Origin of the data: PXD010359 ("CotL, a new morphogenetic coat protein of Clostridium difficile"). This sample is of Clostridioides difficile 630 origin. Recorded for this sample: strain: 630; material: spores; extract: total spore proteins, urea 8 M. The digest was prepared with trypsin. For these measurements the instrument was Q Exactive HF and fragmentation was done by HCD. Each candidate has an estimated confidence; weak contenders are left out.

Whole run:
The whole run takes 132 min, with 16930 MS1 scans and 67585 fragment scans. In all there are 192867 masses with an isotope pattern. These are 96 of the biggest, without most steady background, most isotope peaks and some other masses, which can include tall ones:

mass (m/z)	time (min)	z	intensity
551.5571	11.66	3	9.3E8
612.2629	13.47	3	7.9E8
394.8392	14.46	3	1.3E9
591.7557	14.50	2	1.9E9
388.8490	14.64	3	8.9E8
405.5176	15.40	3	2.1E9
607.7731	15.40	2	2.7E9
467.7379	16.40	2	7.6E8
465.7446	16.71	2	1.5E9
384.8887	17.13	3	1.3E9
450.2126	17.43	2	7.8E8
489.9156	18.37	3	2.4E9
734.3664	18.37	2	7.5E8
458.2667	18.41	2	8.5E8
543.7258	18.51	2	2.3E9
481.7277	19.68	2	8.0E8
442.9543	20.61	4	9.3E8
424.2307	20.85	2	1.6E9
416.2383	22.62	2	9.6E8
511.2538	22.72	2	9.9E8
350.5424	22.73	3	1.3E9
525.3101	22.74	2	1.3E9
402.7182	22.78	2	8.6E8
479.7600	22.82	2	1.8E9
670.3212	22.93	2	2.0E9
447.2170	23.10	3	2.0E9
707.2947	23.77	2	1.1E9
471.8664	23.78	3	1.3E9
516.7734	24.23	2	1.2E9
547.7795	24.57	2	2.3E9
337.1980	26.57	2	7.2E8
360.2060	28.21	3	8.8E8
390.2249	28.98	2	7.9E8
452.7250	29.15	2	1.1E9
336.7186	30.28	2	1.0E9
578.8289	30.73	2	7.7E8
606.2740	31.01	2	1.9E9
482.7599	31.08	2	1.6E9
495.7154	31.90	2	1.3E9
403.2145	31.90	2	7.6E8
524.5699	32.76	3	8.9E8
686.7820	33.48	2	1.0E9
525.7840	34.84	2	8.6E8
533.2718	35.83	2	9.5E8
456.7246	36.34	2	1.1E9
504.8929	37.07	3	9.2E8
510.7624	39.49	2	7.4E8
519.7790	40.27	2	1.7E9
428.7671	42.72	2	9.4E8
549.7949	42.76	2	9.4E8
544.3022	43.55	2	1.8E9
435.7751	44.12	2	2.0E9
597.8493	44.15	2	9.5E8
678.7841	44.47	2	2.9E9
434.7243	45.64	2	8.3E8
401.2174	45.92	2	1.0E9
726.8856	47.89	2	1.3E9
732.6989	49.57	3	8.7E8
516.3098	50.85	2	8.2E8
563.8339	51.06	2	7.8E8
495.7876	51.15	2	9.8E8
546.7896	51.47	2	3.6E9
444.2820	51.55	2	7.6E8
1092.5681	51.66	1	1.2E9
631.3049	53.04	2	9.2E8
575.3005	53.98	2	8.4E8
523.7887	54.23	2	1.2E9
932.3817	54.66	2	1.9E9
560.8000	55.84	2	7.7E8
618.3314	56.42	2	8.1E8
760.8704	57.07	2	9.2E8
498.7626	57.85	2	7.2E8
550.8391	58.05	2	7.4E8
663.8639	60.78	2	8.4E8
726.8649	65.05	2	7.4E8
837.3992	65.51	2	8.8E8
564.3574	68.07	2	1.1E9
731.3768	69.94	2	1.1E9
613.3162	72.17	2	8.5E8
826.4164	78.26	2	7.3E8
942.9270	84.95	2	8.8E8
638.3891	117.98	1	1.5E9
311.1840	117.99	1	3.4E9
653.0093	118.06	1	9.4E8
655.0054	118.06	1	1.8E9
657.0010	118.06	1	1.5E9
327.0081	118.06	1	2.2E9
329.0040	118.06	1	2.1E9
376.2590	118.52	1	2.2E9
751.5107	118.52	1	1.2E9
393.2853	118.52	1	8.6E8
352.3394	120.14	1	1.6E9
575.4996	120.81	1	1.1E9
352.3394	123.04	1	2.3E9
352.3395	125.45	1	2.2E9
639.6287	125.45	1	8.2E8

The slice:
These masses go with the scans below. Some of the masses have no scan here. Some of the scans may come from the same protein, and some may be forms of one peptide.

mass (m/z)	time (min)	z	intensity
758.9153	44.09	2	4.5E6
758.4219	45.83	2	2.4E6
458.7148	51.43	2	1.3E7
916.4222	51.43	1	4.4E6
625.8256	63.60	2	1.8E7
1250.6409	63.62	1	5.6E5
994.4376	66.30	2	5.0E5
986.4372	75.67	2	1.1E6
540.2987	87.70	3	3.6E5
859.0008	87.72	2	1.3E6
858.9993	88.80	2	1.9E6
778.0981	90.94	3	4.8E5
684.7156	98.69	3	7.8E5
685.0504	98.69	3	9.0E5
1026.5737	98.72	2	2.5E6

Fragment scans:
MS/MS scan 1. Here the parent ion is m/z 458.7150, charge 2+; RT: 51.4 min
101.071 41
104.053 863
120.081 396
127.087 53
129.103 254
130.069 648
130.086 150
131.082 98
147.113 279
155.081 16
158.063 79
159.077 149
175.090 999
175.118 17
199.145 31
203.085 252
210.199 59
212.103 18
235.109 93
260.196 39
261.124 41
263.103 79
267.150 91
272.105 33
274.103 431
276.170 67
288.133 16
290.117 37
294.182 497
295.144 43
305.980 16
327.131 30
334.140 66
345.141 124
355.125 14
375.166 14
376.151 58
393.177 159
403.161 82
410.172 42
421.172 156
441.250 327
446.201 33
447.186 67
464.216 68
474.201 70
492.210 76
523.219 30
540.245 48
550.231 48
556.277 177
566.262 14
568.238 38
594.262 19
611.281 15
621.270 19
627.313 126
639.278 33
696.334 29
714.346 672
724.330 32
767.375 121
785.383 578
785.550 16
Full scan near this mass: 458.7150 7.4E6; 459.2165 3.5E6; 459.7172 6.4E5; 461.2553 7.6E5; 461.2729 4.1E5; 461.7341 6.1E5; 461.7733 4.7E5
Interpreted peaks: 147.11 = y1; 294.18 = y2; 441.25 = y3; 556.28 = y4; 627.31 = y5; 714.35 = y6; 785.38 = y7; 203.09 = b2; 290.12 = b3; 129.10 = y1-H2O; 130.09 = y1-NH3; 276.17 = y2-H2O; 696.33 = y6-H2O; 767.38 = y7-H2O; 272.11 = b3-H2O; 175.09 = a2; 131.08 = int(AS-CO); 159.08 = int(AS); 235.11 = int(DF-CO); 263.10 = int(DF); 267.15 = int(FF-CO); 274.10 = int(SAD); 295.14 = int(FF); 334.14 = int(ADF); 345.14 = int(ASAD); 410.17 = int(DFF); 421.17 = int(SADF); 104.05 = imm M; 120.08 = imm F
ID: MASADFFK
Conf.: confident, 99%
From: Peptidase, M20D family (CD630_10860, Q18AU1)

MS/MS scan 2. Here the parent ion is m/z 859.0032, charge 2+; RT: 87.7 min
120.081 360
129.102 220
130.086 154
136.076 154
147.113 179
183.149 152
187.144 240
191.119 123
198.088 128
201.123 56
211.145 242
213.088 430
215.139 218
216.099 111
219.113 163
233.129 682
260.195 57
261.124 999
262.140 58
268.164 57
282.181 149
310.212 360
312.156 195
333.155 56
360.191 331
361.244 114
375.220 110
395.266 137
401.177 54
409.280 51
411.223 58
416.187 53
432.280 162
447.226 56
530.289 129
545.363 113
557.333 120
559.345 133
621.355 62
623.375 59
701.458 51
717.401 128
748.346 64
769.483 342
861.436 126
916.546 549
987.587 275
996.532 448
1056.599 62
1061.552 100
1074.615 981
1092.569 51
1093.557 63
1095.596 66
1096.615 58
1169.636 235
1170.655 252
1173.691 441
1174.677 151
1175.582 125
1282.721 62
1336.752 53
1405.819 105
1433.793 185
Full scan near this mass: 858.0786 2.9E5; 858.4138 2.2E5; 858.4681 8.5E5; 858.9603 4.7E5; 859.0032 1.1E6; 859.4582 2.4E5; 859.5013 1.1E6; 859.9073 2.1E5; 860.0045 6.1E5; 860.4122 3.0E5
Interpreted peaks: 147.11 = y1; 260.20 = y2; 361.24 = y3; 432.28 = y4; 545.36 = y5; 701.46 = y7; 916.55 = y10; 987.59 = y11; 1074.62 = y12; 1173.69 = y13; 1336.75 = y14; 1433.79 = y15; 717.40 = y15(2+); 129.10 = y1-H2O; 130.09 = y1-NH3; 1056.60 = y12-H2O; 198.09 = int(SAG-H2O); 216.10 = int(SAG); 268.16 = int(GIP); 360.19 = int(PYV); 447.23 = int(PYVS); 136.08 = imm Y
ID: IGIPYVSAGGTGVIATIK
Conf.: fairly confident, 90%
From: Peptidase, M20D family (CD630_10860, Q18AU1)
Probable co-eluting peptide: TLIDVNSLLSGEDNVK, 2+, precursor 858.96. Ions: 215.14 = b2; 748.35 = y7; 861.44 = y8; 1061.55 = y10; 1175.58 = y11

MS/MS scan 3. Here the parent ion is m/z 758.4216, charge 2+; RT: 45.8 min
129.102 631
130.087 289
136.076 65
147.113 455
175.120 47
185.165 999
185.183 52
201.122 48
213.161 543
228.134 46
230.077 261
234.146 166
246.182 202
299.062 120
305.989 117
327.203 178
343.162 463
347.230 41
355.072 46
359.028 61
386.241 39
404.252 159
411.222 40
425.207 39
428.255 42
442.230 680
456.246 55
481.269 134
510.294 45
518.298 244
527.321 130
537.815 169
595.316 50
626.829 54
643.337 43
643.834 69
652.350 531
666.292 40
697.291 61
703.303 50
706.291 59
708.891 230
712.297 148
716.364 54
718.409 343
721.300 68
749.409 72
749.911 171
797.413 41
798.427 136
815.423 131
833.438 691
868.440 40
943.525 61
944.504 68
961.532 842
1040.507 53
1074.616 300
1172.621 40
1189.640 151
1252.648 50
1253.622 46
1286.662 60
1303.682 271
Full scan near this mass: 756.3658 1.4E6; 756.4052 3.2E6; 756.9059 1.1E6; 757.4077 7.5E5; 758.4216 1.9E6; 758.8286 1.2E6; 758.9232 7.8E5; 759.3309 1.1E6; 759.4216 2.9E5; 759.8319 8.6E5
Interpreted peaks: 147.11 = y1; 246.18 = y2; 347.23 = y3; 404.25 = y4; 518.30 = y5; 718.41 = y7; 833.44 = y8; 961.53 = y9; 481.27 = y9(2+); 1074.62 = y10; 537.82 = y10(2+); 1189.64 = y11; 1303.68 = y12; 652.35 = y12(2+); 708.89 = y13(2+); 213.16 = b2; 327.20 = b3; 442.23 = b4; 798.43 = b7; 129.10 = y1-H2O; 130.09 = y1-NH3; 386.24 = y4-H2O; 815.42 = y8-H2O; 943.53 = y9-H2O; 944.50 = y9-NH3; 1172.62 = y11-NH3; 1286.66 = y12-NH3; 643.34 = y12-H2O(2+); 643.83 = y12-NH3(2+); 425.21 = b4-NH3; 868.44 = b8-NH3; 1252.65 = b12-H2O; 626.83 = b12-H2O(2+); 185.17 = a2; 749.41 = p-H2O(2+); 749.91 = p-NH3(2+); 201.12 = int(SI); 228.13 = int(LN); 230.08 = int(ND); 343.16 = int(LND); 456.25 = int(LNDI)
ID: VLNDIKDSINGTVK
Conf.: confident, 99%
From: Peptidase, M20D family (CD630_10860, Q18AU1)

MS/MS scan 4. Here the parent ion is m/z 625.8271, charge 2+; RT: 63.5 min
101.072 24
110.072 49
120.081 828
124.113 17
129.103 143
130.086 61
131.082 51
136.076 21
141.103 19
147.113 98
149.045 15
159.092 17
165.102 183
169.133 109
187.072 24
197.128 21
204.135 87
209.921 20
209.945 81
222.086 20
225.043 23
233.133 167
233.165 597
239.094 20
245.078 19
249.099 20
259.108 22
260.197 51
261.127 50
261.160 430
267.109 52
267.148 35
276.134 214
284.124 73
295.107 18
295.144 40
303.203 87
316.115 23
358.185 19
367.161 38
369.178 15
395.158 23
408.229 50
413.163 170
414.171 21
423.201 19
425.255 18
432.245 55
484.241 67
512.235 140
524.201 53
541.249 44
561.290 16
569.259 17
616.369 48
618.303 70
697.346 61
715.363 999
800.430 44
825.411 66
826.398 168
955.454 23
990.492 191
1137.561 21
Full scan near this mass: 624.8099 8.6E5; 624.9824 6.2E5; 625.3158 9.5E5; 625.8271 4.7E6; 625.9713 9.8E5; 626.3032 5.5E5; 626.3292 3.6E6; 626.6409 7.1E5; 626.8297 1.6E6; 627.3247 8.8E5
Interpreted peaks: 147.11 = y1; 204.14 = y2; 303.20 = y3; 432.25 = y4; 561.29 = y5; 715.36 = y7; 358.19 = y7(2+); 990.49 = y9; 1137.56 = y10; 261.16 = b2; 408.23 = b3; 129.10 = y1-H2O; 130.09 = y1-NH3; 697.35 = y7-H2O; 825.41 = y8-H2O; 826.40 = y8-NH3; 233.17 = a2; 187.07 = int(GE); 267.15 = int(FF-CO); 276.13 = int(FQ); 284.12 = int(PGE); 295.14 = int(FF); 316.12 = int(GEE); 423.20 = int(FFQ); 512.24 = int(PGEEV); 569.26 = int(PGEEVG); 101.07 = imm Q; 120.08 = imm F
ID: LFFQPGEEVGK
Conf.: confident, 99%
From: Peptidase, M20D family (CD630_10860, Q18AU1)

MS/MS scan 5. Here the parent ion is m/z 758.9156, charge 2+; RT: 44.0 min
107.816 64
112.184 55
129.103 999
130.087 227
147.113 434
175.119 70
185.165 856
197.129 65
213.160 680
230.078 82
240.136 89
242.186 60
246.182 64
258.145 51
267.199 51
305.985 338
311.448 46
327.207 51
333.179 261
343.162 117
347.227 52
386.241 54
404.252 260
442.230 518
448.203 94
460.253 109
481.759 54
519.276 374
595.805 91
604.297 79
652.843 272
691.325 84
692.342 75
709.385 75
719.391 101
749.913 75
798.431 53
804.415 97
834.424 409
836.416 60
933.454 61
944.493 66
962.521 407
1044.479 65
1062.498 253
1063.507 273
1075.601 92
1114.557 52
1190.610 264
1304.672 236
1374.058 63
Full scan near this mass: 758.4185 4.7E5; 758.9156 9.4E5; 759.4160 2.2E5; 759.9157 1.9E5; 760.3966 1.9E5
Relative to scan 3, this peptide measures about 0.99 Da heavier. The peaks in common include that scan's b2, b3, b4, b7, y1, y2, y3 and y4. Moved by the same mass, divided by the ion's charge: that scan's y5 to 519.28, y7 to 719.39, y8 to 834.42, y9 to 962.52, y9(2+) to 481.76.
Interpreted peaks: 147.11 = y1; 246.18 = y2; 347.23 = y3; 404.25 = y4; 519.28 = y5; 719.39 = y7; 834.42 = y8; 962.52 = y9; 481.76 = y9(2+); 1075.60 = y10; 1190.61 = y11; 595.81 = y11(2+); 1304.67 = y12; 652.84 = y12(2+); 709.39 = y13(2+); 213.16 = b2; 327.21 = b3; 442.23 = b4; 798.43 = b7; 129.10 = y1-H2O; 130.09 = y1-NH3; 386.24 = y4-H2O; 944.49 = y9-H2O; 185.17 = a2; 749.91 = p-H2O(2+); 230.08 = int(ND); 240.14 = int(GTV-H2O); 242.19 = int(IK); 258.15 = int(GTV); 343.16 = int(LND)
ID: VLNDIKDSIN(+0.98)GTVK
Conf.: confident, 99%
From: Peptidase, M20D family (CD630_10860, Q18AU1)

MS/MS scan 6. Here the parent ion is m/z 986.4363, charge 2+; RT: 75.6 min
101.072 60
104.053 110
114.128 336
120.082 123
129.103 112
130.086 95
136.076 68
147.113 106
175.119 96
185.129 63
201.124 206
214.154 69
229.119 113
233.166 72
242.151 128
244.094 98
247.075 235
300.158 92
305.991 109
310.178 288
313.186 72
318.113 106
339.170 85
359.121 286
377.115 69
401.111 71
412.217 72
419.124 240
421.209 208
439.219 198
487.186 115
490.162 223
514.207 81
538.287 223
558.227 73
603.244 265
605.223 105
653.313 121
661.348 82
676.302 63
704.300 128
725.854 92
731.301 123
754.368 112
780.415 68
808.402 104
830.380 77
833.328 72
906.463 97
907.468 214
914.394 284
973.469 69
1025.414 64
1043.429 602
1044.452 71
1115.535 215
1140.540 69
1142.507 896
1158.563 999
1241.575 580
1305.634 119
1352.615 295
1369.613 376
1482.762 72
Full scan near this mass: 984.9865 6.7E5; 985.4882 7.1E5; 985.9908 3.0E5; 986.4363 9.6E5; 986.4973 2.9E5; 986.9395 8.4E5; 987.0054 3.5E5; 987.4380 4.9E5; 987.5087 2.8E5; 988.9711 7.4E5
Interpreted peaks: 147.11 = y1; 310.18 = y2; 439.22 = y3; 538.29 = y4; 653.31 = y5; 754.37 = y6; 914.39 = y7; 1043.43 = y8; 1142.51 = y9; 1241.58 = y10; 1369.61 = y11; 419.12 = b4; 490.16 = b5; 603.24 = b6; 731.30 = b7; 830.38 = b8; 129.10 = y1-H2O; 130.09 = y1-NH3; 421.21 = y3-H2O; 1025.41 = y8-H2O; 1352.62 = y11-NH3; 401.11 = b4-H2O; 185.13 = int(AL); 201.12 = int(VE-CO); 214.15 = int(LQ-CO); 229.12 = int(VE); 242.15 = int(LQ); 247.08 = int(DM); 300.16 = int(DAL); 313.19 = int(ALQ); 318.11 = int(MDA); 377.12 = int(C(+57.02)TD); 101.07 = imm Q; 104.05 = imm M; 136.08 = imm Y
ID: GDMDALQVVEC(+57.02)TDVEYK
Conf.: confident, 99%
From: Peptidase, M20D family (CD630_10860, Q18AU1)

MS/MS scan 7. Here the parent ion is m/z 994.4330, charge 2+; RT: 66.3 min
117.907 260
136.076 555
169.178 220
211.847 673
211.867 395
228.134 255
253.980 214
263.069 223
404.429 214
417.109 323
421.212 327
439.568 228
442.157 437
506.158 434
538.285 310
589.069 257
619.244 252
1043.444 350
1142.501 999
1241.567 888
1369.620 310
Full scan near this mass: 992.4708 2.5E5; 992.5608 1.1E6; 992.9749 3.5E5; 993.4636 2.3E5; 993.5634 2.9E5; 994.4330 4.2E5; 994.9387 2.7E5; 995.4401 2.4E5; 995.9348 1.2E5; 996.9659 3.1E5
Relative to scan 6, this peptide measures about 15.99 Da heavier. Shared peaks include that scan's y4, y8, y9, y10 and y11. Moved by the same mass: that scan's b5 to 506.16, b6 to 619.24.
Interpreted peaks: 538.29 = y4; 1043.44 = y8; 1142.50 = y9; 1241.57 = y10; 1369.62 = y11; 506.16 = b5; 619.24 = b6; 421.21 = y3-H2O; 417.11 = b4-H2O; 442.16 = b5-CH4SO; 228.13 = int(QV); 263.07 = int(DM(+15.99)); 136.08 = imm Y
ID: GDM(+15.99)DALQVVEC(+57.02)TDVEYK
Conf.: fairly confident, 90%
From: Peptidase, M20D family (CD630_10860, Q18AU1)

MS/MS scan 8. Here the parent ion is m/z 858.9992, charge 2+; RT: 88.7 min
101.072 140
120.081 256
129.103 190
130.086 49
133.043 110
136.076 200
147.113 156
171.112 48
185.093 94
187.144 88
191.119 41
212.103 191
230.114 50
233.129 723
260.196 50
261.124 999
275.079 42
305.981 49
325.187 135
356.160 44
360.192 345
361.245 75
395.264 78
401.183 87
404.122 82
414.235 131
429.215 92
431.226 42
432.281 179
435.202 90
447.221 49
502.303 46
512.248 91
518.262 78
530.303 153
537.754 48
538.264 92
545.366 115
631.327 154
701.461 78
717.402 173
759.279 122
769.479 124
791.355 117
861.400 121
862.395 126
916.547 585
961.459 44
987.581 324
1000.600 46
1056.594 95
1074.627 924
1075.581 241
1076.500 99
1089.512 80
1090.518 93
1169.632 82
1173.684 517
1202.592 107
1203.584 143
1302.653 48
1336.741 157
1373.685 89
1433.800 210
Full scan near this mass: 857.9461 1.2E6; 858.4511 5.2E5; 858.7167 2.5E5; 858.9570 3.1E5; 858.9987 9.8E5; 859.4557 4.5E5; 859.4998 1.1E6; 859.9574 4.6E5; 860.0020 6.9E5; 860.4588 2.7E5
The same precursor as scan 2. Recurring here: that scan's y7, y10, y11, y12, y13, y14, y15 and y15(2+).
Interpreted peaks: 147.11 = y1; 260.20 = y2; 361.25 = y3; 432.28 = y4; 545.37 = y5; 701.46 = y7; 916.55 = y10; 987.58 = y11; 1074.63 = y12; 1173.68 = y13; 1336.74 = y14; 1433.80 = y15; 717.40 = y15(2+); 171.11 = b2; 129.10 = y1-H2O; 130.09 = y1-NH3; 1056.59 = y12-H2O; 360.19 = int(PYV); 431.23 = int(GIPY); 447.22 = int(PYVS); 518.26 = int(PYVSA); 136.08 = imm Y
ID: IGIPYVSAGGTGVIATIK
Conf.: confident, 99%
From: Peptidase, M20D family (CD630_10860, Q18AU1)

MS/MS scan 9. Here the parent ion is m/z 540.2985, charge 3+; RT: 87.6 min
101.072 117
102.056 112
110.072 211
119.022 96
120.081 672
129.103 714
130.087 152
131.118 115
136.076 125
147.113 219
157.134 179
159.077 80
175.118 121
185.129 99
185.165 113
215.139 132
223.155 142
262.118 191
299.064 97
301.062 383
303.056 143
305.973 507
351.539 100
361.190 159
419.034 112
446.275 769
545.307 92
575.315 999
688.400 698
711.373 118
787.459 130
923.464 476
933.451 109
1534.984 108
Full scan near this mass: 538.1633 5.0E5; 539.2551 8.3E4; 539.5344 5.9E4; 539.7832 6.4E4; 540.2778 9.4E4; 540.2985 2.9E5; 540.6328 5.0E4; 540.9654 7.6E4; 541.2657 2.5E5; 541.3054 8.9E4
Interpreted peaks: 175.12 = y1; 446.28 = y4; 575.32 = y5; 688.40 = y6; 787.46 = y7; 262.12 = b2; 361.19 = b3; 545.31 = b5; 157.13 = int(IA-CO); 159.08 = int(AS); 185.13 = int(IA); 215.14 = int(TI); 102.06 = imm E; 120.08 = imm F
ID: FNVIASEAVLEGTIR
Conf.: confident, 99%
From: Peptidase, M20D family (CD630_10860, Q18AU1)

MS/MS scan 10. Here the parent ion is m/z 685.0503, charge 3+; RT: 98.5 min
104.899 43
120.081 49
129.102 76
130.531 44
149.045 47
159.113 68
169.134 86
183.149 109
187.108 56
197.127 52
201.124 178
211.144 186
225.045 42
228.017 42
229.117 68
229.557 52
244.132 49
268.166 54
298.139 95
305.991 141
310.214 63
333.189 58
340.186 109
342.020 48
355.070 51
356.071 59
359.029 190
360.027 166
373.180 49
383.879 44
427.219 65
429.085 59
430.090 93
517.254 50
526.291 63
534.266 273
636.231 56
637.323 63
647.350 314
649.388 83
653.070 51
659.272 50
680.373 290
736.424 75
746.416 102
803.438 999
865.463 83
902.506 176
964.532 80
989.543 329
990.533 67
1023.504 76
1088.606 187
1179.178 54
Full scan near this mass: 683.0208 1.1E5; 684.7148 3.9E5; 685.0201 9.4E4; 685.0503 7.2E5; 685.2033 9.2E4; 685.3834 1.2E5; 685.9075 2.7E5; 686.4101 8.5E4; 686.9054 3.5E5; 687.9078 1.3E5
Interpreted peaks: 333.19 = y3; 534.27 = y5; 647.35 = y6; 746.42 = y7; 803.44 = y8; 902.51 = y9; 989.54 = y10; 1088.61 = y11; 229.12 = b2; 526.29 = b5; 865.46 = b8; 964.53 = b9; 298.14 = b3-H2O; 637.32 = b6-H2O; 201.12 = a2; 159.11 = int(VS-CO); 183.15 = int(PL-CO); 187.11 = int(VS); 211.14 = int(PL); 244.13 = int(SVG); 310.21 = int(PLV); 340.19 = int(PLE); 427.22 = int(SPLE); 649.39 = int(PLEPLV)
ID: EVSPLEPLVVSVGVLNSGTR as its M+1 isotope
Conf.: confident, 99%
From: Peptidase, M20D family (CD630_10860, Q18AU1)

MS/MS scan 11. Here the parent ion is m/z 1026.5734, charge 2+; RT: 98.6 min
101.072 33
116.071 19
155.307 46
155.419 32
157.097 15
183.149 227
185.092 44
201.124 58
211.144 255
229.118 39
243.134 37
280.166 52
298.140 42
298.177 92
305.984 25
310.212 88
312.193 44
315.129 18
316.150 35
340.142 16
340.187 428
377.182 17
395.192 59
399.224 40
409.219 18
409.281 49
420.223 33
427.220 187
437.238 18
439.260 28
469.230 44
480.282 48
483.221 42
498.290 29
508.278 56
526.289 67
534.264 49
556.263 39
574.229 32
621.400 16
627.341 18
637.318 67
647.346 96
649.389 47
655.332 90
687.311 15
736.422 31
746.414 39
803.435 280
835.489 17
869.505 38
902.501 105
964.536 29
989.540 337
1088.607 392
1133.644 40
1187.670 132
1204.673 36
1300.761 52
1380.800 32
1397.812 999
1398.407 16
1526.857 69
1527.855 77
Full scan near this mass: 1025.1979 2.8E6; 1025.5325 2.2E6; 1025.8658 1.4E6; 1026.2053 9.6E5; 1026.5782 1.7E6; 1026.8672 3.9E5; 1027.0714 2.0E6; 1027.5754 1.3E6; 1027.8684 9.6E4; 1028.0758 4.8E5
Interpreted peaks: 420.22 = y4; 534.26 = y5; 647.35 = y6; 746.41 = y7; 803.44 = y8; 902.50 = y9; 989.54 = y10; 1088.61 = y11; 1187.67 = y12; 1300.76 = y13; 1397.81 = y14; 1526.86 = y15; 229.12 = b2; 316.15 = b3; 526.29 = b5; 655.33 = b6; 964.54 = b9; 298.14 = b3-H2O; 395.19 = b4-H2O; 508.28 = b5-H2O; 637.32 = b6-H2O; 201.12 = a2; 498.29 = a5; 157.10 = int(VG); 183.15 = int(PL-CO); 185.09 = int(SP); 211.14 = int(PL); 243.13 = int(LE); 280.17 = int(SPL-H2O); 298.18 = int(SPL); 310.21 = int(PLV); 340.19 = int(PLE); 409.28 = int(PLVV); 427.22 = int(SPLE); 437.24 = int(PLEP); 649.39 = int(PLEPLV); 1527.86 = y15 isotope
ID: EVSPLEPLVVSVGVLNSGTR
Conf.: confident, 99%
From: Peptidase, M20D family (CD630_10860, Q18AU1)

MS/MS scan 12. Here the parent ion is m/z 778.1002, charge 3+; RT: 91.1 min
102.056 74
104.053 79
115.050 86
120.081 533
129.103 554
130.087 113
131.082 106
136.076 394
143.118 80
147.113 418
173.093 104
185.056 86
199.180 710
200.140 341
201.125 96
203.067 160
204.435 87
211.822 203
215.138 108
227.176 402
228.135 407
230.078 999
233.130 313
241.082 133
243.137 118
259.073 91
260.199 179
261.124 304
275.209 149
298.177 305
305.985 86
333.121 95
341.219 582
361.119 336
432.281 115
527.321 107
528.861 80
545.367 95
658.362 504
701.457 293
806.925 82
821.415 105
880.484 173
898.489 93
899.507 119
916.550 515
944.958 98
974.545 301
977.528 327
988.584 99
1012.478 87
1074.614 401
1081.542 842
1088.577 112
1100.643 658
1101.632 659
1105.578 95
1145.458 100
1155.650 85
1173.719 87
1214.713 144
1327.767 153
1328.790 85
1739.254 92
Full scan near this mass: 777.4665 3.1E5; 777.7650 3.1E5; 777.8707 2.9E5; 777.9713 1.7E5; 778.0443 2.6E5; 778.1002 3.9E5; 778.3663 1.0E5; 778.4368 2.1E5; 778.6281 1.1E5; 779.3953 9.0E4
Interpreted peaks: 147.11 = y1; 260.20 = y2; 432.28 = y4; 545.37 = y5; 701.46 = y7; 916.55 = y10; 1074.61 = y12; 1101.63 = y22(2+); 898.49 = b8; 129.10 = y1-H2O; 130.09 = y1-NH3; 241.08 = b2-H2O; 880.48 = b8-H2O; 977.53 = b9-H2O; 806.93 = b16-H2O(2+); 102.06 = a1; 341.22 = int(GVIA); 136.08 = imm Y
ID: EELDKIGIPYVSAGGTGVIATIK as its M+1 isotope
Conf.: fairly confident, 90%
From: Peptidase, M20D family (CD630_10860, Q18AU1)

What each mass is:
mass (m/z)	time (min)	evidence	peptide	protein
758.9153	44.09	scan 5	VLNDIKDSIN(+0.98)GTVK	Peptidase, M20D family (Q18AU1)
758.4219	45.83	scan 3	VLNDIKDSINGTVK	Peptidase, M20D family (Q18AU1)
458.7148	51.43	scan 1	MASADFFK	Peptidase, M20D family (Q18AU1)
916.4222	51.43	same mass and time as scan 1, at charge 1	MASADFFK	Peptidase, M20D family (Q18AU1)
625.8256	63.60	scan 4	LFFQPGEEVGK	Peptidase, M20D family (Q18AU1)
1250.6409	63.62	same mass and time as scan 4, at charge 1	LFFQPGEEVGK	Peptidase, M20D family (Q18AU1)
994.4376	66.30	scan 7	GDM(+15.99)DALQVVEC(+57.02)TDVEYK	Peptidase, M20D family (Q18AU1)
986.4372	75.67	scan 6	GDMDALQVVEC(+57.02)TDVEYK	Peptidase, M20D family (Q18AU1)
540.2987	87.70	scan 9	FNVIASEAVLEGTIR	Peptidase, M20D family (Q18AU1)
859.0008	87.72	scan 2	IGIPYVSAGGTGVIATIK	Peptidase, M20D family (Q18AU1)
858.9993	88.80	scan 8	IGIPYVSAGGTGVIATIK	Peptidase, M20D family (Q18AU1)
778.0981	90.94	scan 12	EELDKIGIPYVSAGGTGVIATIK as its M+1 isotope	Peptidase, M20D family (Q18AU1)
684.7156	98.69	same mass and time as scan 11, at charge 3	EVSPLEPLVVSVGVLNSGTR	Peptidase, M20D family (Q18AU1)
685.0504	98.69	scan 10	EVSPLEPLVVSVGVLNSGTR as its M+1 isotope	Peptidase, M20D family (Q18AU1)
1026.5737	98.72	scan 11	EVSPLEPLVVSVGVLNSGTR	Peptidase, M20D family (Q18AU1)

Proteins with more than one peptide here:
- Scans 1, 2, 3, 4, 5, 6, 7, 8, 9, 10, 11 and 12: 8 peptides of Peptidase, M20D family (CD630_10860, Q18AU1). These scans cover residues 40-62, 74-90, 115-139, 178-185 and 222-256 of its 387 residues.